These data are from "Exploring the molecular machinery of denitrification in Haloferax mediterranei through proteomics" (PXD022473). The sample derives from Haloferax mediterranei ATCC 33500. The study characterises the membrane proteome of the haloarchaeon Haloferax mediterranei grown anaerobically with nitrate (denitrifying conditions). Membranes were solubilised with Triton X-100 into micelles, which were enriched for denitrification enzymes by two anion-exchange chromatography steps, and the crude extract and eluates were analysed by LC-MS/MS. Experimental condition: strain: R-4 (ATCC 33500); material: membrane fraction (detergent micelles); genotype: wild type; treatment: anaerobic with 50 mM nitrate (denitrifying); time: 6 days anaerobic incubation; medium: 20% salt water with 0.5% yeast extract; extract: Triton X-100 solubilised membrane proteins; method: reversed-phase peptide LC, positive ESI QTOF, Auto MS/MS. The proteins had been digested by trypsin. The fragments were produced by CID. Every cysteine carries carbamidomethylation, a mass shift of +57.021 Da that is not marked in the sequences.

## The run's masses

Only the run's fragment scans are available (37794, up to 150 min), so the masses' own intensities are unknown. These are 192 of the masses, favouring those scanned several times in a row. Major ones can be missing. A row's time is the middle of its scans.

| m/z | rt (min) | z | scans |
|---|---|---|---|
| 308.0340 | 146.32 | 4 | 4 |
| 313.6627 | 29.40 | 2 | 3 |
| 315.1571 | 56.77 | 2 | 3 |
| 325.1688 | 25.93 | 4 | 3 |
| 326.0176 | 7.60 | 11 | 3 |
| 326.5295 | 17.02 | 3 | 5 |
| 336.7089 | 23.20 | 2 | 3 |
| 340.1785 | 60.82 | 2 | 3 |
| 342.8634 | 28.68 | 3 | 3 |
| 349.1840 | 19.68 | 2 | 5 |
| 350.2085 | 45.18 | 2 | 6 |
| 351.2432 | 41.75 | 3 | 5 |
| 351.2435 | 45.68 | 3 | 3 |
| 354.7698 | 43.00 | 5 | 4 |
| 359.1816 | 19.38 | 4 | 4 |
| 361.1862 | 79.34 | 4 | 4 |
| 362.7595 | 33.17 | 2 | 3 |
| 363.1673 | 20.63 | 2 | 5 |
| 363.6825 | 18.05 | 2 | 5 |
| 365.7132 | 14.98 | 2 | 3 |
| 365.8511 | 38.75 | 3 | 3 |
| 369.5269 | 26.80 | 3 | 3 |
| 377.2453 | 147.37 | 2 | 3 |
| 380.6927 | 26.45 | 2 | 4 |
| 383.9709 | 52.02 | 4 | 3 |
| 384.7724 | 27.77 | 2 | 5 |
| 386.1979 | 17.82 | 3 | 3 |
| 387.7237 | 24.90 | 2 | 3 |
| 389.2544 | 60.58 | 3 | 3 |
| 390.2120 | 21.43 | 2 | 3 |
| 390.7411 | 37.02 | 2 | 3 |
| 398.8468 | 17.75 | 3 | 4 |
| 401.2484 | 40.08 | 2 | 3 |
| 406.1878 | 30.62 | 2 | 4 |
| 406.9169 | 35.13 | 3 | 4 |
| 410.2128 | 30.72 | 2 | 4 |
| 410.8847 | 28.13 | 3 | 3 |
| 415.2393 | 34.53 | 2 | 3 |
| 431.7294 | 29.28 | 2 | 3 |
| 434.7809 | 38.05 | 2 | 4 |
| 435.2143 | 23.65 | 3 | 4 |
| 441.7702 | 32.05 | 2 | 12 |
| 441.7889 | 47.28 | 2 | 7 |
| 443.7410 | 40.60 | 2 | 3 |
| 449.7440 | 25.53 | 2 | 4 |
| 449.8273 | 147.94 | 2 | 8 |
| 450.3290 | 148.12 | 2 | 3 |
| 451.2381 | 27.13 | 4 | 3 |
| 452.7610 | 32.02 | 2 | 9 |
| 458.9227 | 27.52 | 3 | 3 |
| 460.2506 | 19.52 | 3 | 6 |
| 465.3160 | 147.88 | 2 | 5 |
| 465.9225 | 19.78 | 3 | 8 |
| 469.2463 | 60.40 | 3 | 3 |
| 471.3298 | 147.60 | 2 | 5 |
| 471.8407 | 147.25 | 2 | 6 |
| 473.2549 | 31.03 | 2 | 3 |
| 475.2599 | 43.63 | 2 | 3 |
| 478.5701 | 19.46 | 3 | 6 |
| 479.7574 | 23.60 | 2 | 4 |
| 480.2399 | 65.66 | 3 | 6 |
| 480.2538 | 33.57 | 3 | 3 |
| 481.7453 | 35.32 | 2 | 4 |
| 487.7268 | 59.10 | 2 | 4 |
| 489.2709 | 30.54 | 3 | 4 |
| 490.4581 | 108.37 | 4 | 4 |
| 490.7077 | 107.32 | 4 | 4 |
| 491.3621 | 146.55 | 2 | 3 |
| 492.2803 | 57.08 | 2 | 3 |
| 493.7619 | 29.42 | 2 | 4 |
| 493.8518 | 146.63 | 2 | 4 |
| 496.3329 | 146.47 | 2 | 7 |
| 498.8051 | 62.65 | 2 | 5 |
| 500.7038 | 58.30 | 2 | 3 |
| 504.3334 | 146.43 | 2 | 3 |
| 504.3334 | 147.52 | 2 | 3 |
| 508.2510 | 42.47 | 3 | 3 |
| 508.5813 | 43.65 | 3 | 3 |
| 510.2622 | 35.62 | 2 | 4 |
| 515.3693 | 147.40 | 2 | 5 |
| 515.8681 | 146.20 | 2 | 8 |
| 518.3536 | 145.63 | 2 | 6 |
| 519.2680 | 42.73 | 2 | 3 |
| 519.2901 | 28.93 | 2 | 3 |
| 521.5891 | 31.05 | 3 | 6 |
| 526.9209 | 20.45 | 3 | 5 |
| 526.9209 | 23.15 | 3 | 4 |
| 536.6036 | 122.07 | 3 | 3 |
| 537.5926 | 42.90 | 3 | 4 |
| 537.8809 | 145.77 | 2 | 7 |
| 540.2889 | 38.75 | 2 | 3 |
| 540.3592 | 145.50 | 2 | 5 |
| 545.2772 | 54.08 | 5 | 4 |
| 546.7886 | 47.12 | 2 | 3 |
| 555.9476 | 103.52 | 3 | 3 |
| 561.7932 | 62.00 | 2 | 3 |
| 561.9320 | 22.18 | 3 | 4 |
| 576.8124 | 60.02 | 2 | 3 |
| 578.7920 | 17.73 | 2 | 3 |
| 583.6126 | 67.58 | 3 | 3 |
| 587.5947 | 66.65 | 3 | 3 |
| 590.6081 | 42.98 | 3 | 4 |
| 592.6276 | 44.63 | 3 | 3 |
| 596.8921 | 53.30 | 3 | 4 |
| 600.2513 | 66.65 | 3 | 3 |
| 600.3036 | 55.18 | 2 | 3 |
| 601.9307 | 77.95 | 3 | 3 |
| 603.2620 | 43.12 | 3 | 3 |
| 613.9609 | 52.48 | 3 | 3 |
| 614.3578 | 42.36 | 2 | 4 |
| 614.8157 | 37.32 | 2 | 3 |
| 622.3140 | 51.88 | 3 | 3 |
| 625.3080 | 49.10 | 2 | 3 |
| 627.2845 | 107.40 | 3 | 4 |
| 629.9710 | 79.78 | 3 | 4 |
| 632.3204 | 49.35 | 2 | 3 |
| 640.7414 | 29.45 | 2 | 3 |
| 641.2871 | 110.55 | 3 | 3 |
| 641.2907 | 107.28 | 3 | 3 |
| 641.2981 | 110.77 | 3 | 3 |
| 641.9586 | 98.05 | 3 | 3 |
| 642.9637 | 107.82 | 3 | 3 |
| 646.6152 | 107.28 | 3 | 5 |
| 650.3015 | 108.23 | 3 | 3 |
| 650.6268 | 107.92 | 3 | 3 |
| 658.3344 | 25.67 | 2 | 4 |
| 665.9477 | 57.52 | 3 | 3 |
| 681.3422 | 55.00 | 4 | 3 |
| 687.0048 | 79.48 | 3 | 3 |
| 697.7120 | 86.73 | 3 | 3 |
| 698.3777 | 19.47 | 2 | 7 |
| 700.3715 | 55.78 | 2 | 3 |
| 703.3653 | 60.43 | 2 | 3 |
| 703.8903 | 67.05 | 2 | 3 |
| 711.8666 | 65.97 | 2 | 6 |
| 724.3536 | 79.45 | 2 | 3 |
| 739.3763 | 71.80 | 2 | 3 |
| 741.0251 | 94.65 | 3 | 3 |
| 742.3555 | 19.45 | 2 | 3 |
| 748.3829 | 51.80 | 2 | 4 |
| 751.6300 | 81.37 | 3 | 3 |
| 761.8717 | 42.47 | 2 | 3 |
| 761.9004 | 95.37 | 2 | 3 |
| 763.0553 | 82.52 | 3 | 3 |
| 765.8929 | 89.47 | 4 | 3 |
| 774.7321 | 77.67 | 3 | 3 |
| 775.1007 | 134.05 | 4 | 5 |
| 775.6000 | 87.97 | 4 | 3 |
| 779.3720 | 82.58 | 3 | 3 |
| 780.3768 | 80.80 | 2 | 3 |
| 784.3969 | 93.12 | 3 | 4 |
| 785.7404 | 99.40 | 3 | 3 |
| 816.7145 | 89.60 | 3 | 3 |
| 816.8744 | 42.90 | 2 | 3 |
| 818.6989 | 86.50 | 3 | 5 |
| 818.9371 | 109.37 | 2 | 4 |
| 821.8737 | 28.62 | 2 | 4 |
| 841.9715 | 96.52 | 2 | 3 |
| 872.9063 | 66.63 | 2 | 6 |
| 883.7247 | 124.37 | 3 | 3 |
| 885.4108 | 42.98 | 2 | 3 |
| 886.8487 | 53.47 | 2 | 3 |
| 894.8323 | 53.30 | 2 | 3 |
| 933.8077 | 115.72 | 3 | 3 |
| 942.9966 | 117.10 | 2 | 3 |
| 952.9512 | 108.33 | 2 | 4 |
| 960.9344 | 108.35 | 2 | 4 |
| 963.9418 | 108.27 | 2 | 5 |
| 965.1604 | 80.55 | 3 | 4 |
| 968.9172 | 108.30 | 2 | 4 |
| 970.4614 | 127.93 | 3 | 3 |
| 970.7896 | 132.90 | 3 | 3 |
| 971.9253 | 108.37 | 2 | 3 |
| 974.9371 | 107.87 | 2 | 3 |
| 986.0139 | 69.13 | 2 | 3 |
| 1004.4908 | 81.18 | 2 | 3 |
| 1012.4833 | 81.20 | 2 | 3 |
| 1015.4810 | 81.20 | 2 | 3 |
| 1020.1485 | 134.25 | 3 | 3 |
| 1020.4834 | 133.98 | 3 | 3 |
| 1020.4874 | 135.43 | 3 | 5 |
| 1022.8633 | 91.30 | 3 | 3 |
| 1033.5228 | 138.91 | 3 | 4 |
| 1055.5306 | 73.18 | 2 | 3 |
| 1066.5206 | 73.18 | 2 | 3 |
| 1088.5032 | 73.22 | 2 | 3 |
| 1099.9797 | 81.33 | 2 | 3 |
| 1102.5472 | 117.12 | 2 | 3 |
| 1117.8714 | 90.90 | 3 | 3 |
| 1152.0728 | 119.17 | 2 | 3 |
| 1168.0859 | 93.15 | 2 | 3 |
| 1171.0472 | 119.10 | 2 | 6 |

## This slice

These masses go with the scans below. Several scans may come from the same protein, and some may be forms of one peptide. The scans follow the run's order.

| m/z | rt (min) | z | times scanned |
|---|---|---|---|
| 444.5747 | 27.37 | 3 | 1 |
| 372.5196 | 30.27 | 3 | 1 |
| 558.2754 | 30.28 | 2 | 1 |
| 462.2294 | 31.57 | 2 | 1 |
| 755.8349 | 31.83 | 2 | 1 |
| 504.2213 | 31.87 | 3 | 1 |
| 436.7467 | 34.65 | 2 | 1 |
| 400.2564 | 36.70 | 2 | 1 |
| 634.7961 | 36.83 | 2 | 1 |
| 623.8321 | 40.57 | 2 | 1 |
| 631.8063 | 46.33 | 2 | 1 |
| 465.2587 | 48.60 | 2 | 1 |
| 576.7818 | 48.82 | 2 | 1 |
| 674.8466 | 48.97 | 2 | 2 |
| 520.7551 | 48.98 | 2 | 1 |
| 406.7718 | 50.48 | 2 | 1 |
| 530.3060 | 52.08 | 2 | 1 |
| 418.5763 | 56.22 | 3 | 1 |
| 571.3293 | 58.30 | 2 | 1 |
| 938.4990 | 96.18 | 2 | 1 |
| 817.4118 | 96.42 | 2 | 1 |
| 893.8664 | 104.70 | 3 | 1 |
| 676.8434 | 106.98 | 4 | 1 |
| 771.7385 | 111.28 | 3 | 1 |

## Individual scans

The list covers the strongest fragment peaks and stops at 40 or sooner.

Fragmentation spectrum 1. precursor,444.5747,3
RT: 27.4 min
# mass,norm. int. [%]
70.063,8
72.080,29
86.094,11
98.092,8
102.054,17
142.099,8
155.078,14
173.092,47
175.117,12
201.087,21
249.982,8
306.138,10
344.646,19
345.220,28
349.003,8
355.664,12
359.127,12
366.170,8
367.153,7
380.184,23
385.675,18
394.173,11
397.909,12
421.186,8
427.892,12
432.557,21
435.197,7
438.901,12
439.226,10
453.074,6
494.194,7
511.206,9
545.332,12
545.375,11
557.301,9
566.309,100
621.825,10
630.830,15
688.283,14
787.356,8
Suggested sequence: AETDRDVTVAVR, probability 0.90
From: Universal stress protein (C439_11218, M0ISR4)
Assignments: 566.309 y10^2; 173.092 a2; 72.080 immonium V; 345.220 y3; 201.087 b2; 344.646 b6^2; 385.675 b7-NH3^2; 102.054 immonium E; 630.830 y11^2; 688.283 b6; 438.901 p-NH3^3; 545.332 y5; 175.117 y1; 394.173 b7^2; 621.825 y11-H2O^2; 557.301 y10-H2O^2; 787.356 b7

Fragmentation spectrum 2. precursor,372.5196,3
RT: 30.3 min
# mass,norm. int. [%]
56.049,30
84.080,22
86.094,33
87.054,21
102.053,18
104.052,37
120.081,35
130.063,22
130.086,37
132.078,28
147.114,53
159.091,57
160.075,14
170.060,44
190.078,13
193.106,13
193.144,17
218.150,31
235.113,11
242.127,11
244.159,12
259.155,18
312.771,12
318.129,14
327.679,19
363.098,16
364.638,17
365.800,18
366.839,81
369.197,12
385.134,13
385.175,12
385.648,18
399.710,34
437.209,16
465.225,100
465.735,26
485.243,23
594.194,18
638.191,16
Suggested sequence: WMGSHADIAK, probability 0.90
From: EthD family reductase (HFX_6351, I3RB62)
Assignments: 465.225 y9^2; 366.839 p-NH3^3; 159.091 immonium W; 147.114 y1; 130.086 y1-NH3; 104.052 immonium M; 399.710 y8^2; 86.094 immonium L/I; 218.150 y2; 84.080 immonium K-NH3; 327.679 y6^2; 259.155 y5^2; 318.129 b2

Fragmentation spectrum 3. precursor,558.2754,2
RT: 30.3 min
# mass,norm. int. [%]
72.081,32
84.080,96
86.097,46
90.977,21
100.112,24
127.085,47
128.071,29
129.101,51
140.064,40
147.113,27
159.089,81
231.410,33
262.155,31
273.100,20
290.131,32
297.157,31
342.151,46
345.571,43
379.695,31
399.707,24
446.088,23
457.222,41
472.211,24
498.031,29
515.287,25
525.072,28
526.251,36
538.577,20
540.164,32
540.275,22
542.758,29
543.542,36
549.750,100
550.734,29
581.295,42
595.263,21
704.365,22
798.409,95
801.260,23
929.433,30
Suggested sequence: WMGSHADIAK, probability 0.80
From: EthD family reductase (HFX_6351, I3RB62), if the peptide is right
Assignments: 549.750 p-NH3^2; 84.080 immonium K-NH3; 798.409 y8; 159.089 immonium W; 129.101 y1-H2O; 86.097 immonium L/I; 290.131 a2; 929.433 y9; 147.113 y1; 399.707 y8^2

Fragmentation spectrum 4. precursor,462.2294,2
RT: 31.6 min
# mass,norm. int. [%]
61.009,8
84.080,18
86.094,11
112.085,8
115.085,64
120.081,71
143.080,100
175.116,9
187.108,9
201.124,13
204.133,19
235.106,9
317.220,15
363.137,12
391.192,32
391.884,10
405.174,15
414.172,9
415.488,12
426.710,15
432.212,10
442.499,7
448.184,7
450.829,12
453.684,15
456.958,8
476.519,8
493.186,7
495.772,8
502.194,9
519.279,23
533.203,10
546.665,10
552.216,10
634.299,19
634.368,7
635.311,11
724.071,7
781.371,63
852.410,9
Suggested sequence: AAFDSDIGK, probability 0.99
From: EthD family reductase (HFX_6351, I3RB62)
Assignments: 143.080 b2; 120.081 immonium F; 115.085 a2; 781.371 y7; 391.192 y7^2; 519.279 y5; 204.133 y2; 634.299 y6; 84.080 immonium K-NH3; 405.174 b4; 317.220 y3; 426.710 y8^2; 86.094 immonium L/I; 187.108 y2-NH3; 852.410 y8

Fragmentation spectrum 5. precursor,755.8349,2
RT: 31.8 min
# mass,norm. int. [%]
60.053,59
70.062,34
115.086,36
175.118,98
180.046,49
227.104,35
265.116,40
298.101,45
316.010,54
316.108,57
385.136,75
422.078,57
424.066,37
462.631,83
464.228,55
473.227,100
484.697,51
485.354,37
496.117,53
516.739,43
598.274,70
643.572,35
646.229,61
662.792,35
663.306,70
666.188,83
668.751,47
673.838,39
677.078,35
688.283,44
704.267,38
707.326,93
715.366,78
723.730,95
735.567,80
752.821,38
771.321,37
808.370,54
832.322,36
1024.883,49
Suggested sequence: ADEYSHEEFVER, probability 0.90
From: EthD family reductase (HFX_6351, I3RB62)
Assignments: 473.227 y7^2; 175.118 y1; 598.274 y9^2; 316.108 b3; 464.228 y7-H2O^2; 808.370 y6; 298.101 b3-H2O; 516.739 y8^2; 832.322 b7; 662.792 y10^2

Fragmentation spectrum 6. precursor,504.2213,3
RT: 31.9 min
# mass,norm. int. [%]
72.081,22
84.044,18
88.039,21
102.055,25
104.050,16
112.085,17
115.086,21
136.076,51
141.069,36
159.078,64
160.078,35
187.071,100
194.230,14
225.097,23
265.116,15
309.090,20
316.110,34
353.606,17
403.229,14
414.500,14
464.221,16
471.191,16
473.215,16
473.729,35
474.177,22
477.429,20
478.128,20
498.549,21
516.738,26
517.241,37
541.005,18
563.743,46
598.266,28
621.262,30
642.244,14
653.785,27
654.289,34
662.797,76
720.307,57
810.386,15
The same neutral mass as scan 5, in a different charge state and at about the same time. Shared peaks include scan 5's b3, y8^2, y9^2 and y10^2.
Suggested sequence: ADEYSHEEFVER, probability 0.90
From: EthD family reductase (HFX_6351, I3RB62)
Assignments: 187.071 b2; 662.797 y10^2; 159.078 a2; 720.307 y11^2; 136.076 immonium Y; 654.289 y10-NH3^2; 316.110 b3; 598.266 y9^2; 653.785 y10-H2O^2; 516.738 y8^2; 102.055 immonium E; 225.097 int. SH; 72.081 immonium V; 88.039 immonium D; 498.549 p-NH3^3; 84.044 immonium E-H2O; 112.085 immonium R-NH3; 464.221 y7-H2O^2; 403.229 y3

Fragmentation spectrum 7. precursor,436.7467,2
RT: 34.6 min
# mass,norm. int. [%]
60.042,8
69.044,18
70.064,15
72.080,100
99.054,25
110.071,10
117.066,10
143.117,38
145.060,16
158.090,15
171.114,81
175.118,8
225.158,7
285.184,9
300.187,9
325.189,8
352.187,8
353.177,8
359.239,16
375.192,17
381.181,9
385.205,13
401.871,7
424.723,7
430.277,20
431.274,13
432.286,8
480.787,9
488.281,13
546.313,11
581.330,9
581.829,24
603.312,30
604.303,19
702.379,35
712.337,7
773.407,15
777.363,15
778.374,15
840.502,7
Suggested sequence: VAVDLAER, probability 0.99
From: Universal stress protein (C439_11218, M0ISR4)
Assignments: 72.080 immonium V; 171.114 b2; 143.117 a2; 702.379 y6; 603.312 y5; 375.192 y3; 158.090 y1-NH3; 773.407 y7; 488.281 y4; 385.205 b4; 175.118 y1

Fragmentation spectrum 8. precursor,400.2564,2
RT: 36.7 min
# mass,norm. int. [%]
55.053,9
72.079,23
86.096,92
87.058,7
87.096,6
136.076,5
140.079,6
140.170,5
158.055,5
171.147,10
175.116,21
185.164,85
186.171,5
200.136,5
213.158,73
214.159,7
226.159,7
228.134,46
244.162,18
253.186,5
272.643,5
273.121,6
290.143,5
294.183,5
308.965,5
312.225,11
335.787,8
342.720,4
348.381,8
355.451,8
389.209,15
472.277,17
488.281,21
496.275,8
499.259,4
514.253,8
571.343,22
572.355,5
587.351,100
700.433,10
Suggested sequence: VIVVVDR, probability 0.99
From: Orotate phosphoribosyltransferase (pyrE, I3R1E7)
Assignments: 587.351 y5; 86.096 immonium L/I; 185.164 a2; 213.158 b2; 72.079 immonium V; 175.116 y1; 488.281 y4; 389.209 y3; 312.225 b3; 700.433 y6; 273.121 y2-NH3; 294.183 y5^2; 290.143 y2

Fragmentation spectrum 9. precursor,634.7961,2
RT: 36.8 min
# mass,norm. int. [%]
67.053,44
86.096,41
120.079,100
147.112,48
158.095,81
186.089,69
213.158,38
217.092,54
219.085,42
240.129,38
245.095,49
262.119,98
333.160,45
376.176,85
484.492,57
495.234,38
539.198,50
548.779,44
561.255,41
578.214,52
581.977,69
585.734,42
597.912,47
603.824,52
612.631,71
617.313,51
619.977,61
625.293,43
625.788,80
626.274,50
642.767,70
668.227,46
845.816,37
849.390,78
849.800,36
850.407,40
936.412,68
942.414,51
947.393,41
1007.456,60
Suggested sequence: FNASDETESLR, probability 0.90
From: Acetyltransferase (maa, I3R7V8)
Assignments: 120.079 immonium F; 262.119 b2; 158.095 y1-NH3; 625.788 p-H2O^2; 849.390 y7; 936.412 y8; 1007.456 y9; 626.274 p-NH3^2; 245.095 b2-NH3; 333.160 b3; 86.096 immonium L/I; 561.255 y10^2; 495.234 y9-H2O^2

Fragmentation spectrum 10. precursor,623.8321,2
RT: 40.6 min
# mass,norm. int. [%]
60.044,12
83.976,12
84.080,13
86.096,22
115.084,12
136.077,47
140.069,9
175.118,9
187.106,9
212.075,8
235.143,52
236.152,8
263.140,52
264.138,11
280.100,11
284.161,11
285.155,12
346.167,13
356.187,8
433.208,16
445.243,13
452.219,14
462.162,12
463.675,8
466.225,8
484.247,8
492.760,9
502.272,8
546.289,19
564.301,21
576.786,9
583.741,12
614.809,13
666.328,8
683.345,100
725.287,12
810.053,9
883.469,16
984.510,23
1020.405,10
Suggested sequence: YVTSLPANPER, probability 0.90
From: EthD family reductase (HFX_6351, I3RB62)
Assignments: 683.345 y6; 263.140 b2; 235.143 a2; 136.077 immonium Y; 984.510 y9; 86.096 immonium L/I; 564.301 b5; 546.289 b5-H2O; 433.208 b4-H2O; 883.469 y8; 614.809 p-H2O^2; 60.044 immonium S; 175.118 y1; 492.760 y9^2; 666.328 y6-NH3; 484.247 y9-NH3^2

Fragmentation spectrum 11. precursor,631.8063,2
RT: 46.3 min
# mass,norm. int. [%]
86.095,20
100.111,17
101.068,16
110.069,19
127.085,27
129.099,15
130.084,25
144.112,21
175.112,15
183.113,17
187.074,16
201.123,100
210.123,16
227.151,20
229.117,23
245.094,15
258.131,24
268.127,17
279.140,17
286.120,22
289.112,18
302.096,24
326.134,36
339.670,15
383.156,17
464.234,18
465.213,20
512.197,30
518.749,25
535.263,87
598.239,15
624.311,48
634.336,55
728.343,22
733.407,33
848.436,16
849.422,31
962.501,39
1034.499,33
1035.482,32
Suggested sequence: EVDADVVAMGTR, probability 0.99
From: Universal stress protein (C439_11218, M0ISR4)
Assignments: 201.123 a2; 535.263 y5; 634.336 y6; 326.134 b3-H2O; 733.407 y7; 1034.499 y10; 512.197 b5-H2O; 229.117 b2; 728.343 b7; 464.234 y4; 187.074 int. DA; 848.436 y8

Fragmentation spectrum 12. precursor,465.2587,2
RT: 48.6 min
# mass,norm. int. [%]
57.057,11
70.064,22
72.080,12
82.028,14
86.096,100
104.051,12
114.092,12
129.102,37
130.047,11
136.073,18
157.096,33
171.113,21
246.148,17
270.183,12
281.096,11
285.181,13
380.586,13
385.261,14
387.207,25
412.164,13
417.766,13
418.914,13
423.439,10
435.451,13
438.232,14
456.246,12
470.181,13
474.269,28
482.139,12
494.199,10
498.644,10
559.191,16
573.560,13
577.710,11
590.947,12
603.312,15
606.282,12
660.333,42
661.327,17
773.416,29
Suggested sequence: GVLGELDAR, probability 0.99
From: CTP synthase (pyrG, I3R7V9)
Assignments: 86.096 immonium L/I; 660.333 y6; 129.102 a2; 157.096 b2; 773.416 y7; 474.269 y4; 387.207 y7^2; 171.113 int. LG; 603.312 y5; 438.232 b5-H2O; 456.246 b5; 72.080 immonium V; 270.183 b3

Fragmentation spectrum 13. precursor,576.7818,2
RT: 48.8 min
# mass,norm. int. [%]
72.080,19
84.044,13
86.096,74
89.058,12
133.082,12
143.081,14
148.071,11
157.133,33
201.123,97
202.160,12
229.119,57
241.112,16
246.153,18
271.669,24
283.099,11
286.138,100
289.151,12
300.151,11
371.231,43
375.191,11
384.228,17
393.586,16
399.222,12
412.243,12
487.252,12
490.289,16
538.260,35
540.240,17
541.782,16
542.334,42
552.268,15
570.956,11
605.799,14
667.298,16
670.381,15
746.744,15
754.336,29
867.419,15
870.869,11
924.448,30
Suggested sequence: DLGLSEYEAR, probability 0.99
From: Transcription regulator (HFX_2358, I3R735)
Assignments: 286.138 b3; 201.123 a2; 86.096 immonium L/I; 229.119 b2; 538.260 y4; 924.448 y8; 754.336 y6; 246.153 y2; 667.298 y5; 867.419 y7; 84.044 immonium E-H2O; 399.222 b4

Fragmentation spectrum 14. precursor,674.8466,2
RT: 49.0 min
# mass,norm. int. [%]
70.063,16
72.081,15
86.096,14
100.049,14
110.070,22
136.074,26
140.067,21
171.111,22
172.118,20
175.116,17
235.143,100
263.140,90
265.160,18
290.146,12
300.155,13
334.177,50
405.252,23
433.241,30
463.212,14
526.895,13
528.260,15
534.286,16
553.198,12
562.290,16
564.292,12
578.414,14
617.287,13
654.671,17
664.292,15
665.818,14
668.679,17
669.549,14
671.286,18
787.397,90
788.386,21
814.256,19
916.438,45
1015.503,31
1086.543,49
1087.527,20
Suggested sequence: YVAVEPDTALDR, probability 0.99
From: Transcription regulator (HFX_2358, I3R735)
Assignments: 235.143 a2; 787.397 y7; 263.140 b2; 334.177 b3; 1086.543 y10; 916.438 y8; 1015.503 y9; 433.241 b4; 136.074 immonium Y; 405.252 a4; 175.116 y1; 70.063 immonium P; 562.290 b5; 72.081 immonium V; 86.096 immonium L/I; 300.155 int. AVE; 290.146 y2

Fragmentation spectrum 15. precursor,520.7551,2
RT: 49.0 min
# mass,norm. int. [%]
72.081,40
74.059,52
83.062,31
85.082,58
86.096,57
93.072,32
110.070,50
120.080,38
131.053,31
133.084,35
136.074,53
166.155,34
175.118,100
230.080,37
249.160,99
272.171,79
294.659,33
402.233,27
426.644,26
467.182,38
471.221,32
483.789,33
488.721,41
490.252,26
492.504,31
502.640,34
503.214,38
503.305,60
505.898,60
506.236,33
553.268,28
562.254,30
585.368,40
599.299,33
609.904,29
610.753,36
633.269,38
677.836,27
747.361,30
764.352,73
Suggested sequence: YLFETDPR, probability 0.60
From: Orotate phosphoribosyltransferase (pyrE, I3R1E7), if the peptide is right
Assignments: 175.118 y1; 249.160 a2; 272.171 y2; 764.352 y6; 86.096 immonium L/I; 136.074 immonium Y; 74.059 immonium T; 120.080 immonium F; 471.221 y4-NH3; 553.268 b4

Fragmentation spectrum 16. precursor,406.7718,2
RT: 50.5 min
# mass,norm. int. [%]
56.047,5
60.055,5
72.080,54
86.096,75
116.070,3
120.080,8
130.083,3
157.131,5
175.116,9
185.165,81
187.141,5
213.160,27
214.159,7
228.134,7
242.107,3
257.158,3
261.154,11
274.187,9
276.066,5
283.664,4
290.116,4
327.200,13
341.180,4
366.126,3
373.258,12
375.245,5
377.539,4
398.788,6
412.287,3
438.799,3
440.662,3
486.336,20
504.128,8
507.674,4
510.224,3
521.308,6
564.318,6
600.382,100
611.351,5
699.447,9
Suggested sequence: LVNLVVR, probability 0.99
From: EthD family reductase (HFX_6351, I3RB62)
Assignments: 600.382 y5; 185.165 a2; 86.096 immonium L/I; 72.080 immonium V; 213.160 b2; 486.336 y4; 327.200 b3; 373.258 y3; 175.116 y1; 699.447 y6; 274.187 y2; 228.134 int. NL; 257.158 y2-NH3

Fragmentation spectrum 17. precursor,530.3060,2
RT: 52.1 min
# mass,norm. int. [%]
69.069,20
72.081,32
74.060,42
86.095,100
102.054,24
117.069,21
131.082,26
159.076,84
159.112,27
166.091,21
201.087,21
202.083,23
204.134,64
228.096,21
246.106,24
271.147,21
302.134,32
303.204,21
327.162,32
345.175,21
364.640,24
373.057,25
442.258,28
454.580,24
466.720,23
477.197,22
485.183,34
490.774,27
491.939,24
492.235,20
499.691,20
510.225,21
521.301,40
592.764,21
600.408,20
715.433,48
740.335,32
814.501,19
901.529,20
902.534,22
Suggested sequence: TGSVDIALVGK, probability 0.99
From: CTP synthase (pyrG, I3R7V9)
Assignments: 86.095 immonium L/I; 159.076 b2; 204.134 y2; 715.433 y7; 74.060 a1; 521.301 p-H2O^2; 327.162 b4-H2O; 302.134 int. SVD; 72.081 immonium V; 442.258 y9-H2O^2; 131.082 a2; 246.106 b3; 902.534 y9 13C; 228.096 b3-H2O; 303.204 y3; 345.175 b4; 901.529 y9; 600.408 y6; 814.501 y8

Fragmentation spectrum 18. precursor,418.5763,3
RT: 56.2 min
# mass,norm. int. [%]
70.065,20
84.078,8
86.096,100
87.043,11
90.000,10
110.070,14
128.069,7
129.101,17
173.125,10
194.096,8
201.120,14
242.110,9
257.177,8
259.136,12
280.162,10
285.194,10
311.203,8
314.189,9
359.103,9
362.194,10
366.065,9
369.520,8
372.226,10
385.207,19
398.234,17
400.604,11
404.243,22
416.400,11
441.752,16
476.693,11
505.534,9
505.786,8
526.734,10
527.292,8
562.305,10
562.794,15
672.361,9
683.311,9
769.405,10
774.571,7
Suggested sequence: LSK(+43.01)LPNFHVR, probability 0.25
From: Transcription regulator (HFX_2358, I3R735), if the peptide is right
Assignments: 86.096 immonium L/I; 70.065 immonium P; 385.207 y6^2; 441.752 y7^2; 201.120 b2; 110.070 immonium H; 173.125 a2; 562.305 y9-NH3^2; 372.226 b3; 769.405 y6; 672.361 y5; 527.292 y8^2

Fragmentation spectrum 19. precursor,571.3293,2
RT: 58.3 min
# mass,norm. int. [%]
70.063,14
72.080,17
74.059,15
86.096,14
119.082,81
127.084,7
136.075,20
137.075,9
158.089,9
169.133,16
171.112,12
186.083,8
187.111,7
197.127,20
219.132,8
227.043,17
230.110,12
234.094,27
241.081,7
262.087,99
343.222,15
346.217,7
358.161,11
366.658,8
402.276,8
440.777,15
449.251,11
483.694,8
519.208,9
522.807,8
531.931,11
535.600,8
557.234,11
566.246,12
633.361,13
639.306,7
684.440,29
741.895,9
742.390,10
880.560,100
Suggested sequence: TCPVPVLTVR, probability 0.60
From: Universal stress protein (C439_11218, M0ISR4), if the peptide is right
Assignments: 880.560 y8; 262.087 b2; 684.440 y6; 234.094 a2; 197.127 int. PV; 72.080 immonium V; 169.133 int. PV-CO; 74.059 a1; 440.777 y8^2; 70.063 immonium P; 86.096 immonium L/I

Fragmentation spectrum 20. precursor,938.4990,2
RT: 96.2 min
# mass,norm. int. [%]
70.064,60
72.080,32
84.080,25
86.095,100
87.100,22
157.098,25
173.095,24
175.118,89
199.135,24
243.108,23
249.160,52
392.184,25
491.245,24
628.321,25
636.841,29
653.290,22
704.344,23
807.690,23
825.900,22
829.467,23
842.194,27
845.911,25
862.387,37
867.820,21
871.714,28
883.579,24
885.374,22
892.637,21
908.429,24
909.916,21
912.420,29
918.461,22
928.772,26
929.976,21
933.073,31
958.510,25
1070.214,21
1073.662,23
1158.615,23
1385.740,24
Suggested sequence: IYDVLNSLEQYHLIR, probability 0.99
From: Transcription regulator (HFX_2358, I3R735)
Assignments: 86.095 immonium L/I; 175.118 y1; 249.160 a2; 72.080 immonium V; 636.841 y10^2; 628.321 y10-NH3^2; 392.184 b3; 958.510 y7; 1385.740 y11; 491.245 b4; 1158.615 y9; 829.467 y6; 87.100 immonium L/I 13C; 929.976 p-NH3^2

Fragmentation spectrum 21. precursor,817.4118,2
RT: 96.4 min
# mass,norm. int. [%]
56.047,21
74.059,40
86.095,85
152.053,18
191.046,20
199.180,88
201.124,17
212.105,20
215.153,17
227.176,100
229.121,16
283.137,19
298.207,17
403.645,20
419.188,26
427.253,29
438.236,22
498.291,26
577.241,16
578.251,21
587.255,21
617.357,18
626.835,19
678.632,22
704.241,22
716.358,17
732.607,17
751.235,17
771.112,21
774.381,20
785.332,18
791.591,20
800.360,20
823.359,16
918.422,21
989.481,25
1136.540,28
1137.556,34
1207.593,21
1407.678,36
Suggested sequence: LIAEAFAELVEGDEK, probability 0.90
From: Orotate phosphoribosyltransferase (pyrE, I3R1E7)
Assignments: 227.176 b2; 199.180 a2; 86.095 immonium L/I; 1407.678 y13; 427.253 b4; 1136.540 y10; 498.291 b5; 989.481 y9; 1207.593 y11; 298.207 b3; 577.241 y5

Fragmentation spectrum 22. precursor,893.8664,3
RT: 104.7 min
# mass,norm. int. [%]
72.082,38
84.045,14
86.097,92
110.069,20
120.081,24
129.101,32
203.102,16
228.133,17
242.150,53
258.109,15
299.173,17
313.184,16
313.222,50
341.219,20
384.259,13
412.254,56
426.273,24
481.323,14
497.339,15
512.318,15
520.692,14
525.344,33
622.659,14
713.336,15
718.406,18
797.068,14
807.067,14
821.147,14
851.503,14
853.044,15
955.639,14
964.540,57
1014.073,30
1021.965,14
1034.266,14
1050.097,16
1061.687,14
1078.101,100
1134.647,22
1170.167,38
Suggested sequence: LAGVALGAVPLVAATAVETEKPYVIAR, probability 0.90
From: Orotate phosphoribosyltransferase (pyrE, I3R1E7)
Assignments: 1078.101 y21^2; 86.097 immonium L/I; 964.540 y18^2; 412.254 b5; 242.150 b3; 313.222 a4; 72.082 immonium V; 1170.167 y23^2; 525.344 b6; 1014.073 y19^2; 1134.647 y22^2; 341.219 b4; 228.133 int. AGV; 299.173 int. AGVA; 313.184 int. ALGA; 497.339 a6; 84.045 immonium E-H2O; 1061.687 b12; 384.259 a5

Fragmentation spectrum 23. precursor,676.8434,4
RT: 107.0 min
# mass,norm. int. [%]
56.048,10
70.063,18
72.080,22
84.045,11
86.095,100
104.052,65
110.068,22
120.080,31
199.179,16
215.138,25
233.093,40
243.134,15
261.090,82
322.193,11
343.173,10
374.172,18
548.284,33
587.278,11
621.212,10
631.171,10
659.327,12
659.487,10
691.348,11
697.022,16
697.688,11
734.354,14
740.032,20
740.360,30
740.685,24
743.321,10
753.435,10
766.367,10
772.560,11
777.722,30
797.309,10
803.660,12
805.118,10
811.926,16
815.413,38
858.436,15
Suggested sequence: MEILELTDHPFFLGTQFHPEFR, probability 0.60
From: CTP synthase (pyrG, I3R7V9), if the peptide is right
Assignments: 86.095 immonium L/I; 261.090 b2; 104.052 immonium M; 233.093 a2; 815.413 y20^3; 548.284 y4; 120.080 immonium F; 740.360 y18^3 13C; 777.722 y19^3; 215.138 int. LT; 110.068 immonium H; 740.032 y18^3; 374.172 b3; 70.063 immonium P; 697.022 y17^3; 858.436 y21^3; 243.134 int. EI; 659.327 y16^3; 322.193 y2; 84.045 immonium E-H2O; 343.173 y5^2

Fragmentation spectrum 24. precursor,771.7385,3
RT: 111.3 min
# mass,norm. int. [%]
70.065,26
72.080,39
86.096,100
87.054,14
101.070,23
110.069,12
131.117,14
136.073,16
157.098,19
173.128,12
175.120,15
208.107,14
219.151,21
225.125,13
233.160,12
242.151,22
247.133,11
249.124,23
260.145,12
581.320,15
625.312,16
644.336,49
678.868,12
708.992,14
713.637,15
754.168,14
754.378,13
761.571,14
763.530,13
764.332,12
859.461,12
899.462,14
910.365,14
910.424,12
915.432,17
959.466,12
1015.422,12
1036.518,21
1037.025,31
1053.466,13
Suggested sequence: GVEISLLMSPDLVDSLPESVGR, probability 0.60
From: Transcription regulator (HFX_2358, I3R735), if the peptide is right
Assignments: 86.096 immonium L/I; 644.336 y6; 72.080 immonium V; 70.065 immonium P; 157.098 b2; 581.320 b6-H2O; 175.120 y1; 959.466 y9

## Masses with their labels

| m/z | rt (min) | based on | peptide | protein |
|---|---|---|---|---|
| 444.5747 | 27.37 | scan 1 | AETDRDVTVAVR | Universal stress protein (M0ISR4) |
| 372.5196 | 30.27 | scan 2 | WMGSHADIAK | EthD family reductase (I3RB62) |
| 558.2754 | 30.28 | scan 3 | WMGSHADIAK (uncertain) | EthD family reductase (I3RB62), if the peptide is right |
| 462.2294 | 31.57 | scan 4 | AAFDSDIGK | EthD family reductase (I3RB62) |
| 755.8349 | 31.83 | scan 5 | ADEYSHEEFVER | EthD family reductase (I3RB62) |
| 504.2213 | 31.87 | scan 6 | ADEYSHEEFVER | EthD family reductase (I3RB62) |
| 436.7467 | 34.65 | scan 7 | VAVDLAER | Universal stress protein (M0ISR4) |
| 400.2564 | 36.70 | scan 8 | VIVVVDR | pyrE |
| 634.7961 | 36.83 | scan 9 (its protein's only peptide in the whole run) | FNASDETESLR | maa (rests on one peptide) |
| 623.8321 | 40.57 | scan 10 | YVTSLPANPER | EthD family reductase (I3RB62) |
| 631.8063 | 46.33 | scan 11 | EVDADVVAMGTR | Universal stress protein (M0ISR4) |
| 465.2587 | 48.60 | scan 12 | GVLGELDAR | pyrG |
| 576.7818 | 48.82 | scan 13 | DLGLSEYEAR | Transcription regulator (I3R735) |
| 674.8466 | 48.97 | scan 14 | YVAVEPDTALDR | Transcription regulator (I3R735) |
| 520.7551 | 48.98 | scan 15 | YLFETDPR (uncertain) | pyrE, if the peptide is right |
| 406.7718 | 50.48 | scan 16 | LVNLVVR | EthD family reductase (I3RB62) |
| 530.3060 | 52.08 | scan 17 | TGSVDIALVGK | pyrG |
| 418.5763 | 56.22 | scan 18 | LSK(+43.01)LPNFHVR (only a guess) | Transcription regulator (I3R735), if the peptide is right |
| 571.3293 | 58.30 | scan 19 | TCPVPVLTVR (uncertain) | Universal stress protein (M0ISR4), if the peptide is right |
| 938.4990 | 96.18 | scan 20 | IYDVLNSLEQYHLIR | Transcription regulator (I3R735) |
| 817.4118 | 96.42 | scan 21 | LIAEAFAELVEGDEK | pyrE |
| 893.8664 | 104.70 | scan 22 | LAGVALGAVPLVAATAVETEKPYVIAR | pyrE |
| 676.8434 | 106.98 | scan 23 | MEILELTDHPFFLGTQFHPEFR (uncertain) | pyrG, if the peptide is right |
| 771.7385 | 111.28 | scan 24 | GVEISLLMSPDLVDSLPESVGR (uncertain) | Transcription regulator (I3R735), if the peptide is right |

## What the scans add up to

- Scans 1, 7 and 11: 3 peptides of Universal stress protein (C439_11218, M0ISR4). These scans cover residues 30-37, 81-92 and 106-117 of its 162 residues. Scan 19 may belong here too.
- Scans 2, 4, 5, 6, 10 and 16: 5 peptides of EthD family reductase (HFX_6351, I3RB62). These scans cover residues 4-32, 40-50 and 69-77 of its 106 residues. Scan 3 may belong here too.
- Scans 8, 21 and 22: 3 peptides of Orotate phosphoribosyltransferase (pyrE, I3R1E7). These scans cover residues 47-88 and 140-146 of its 176 residues. Scan 15 may belong here too.
- Scans 12 and 17: 2 peptides of CTP synthase (pyrG, I3R7V9). These scans cover residues 297-307 and 532-540 of its 549 residues. Scan 23 may belong here too.
- Scans 13, 14 and 20: 3 peptides of Transcription regulator (HFX_2358, I3R735). These scans cover residues 6-15, 42-56 and 66-77 of its 267 residues. Scans 18 and 24 may belong here too.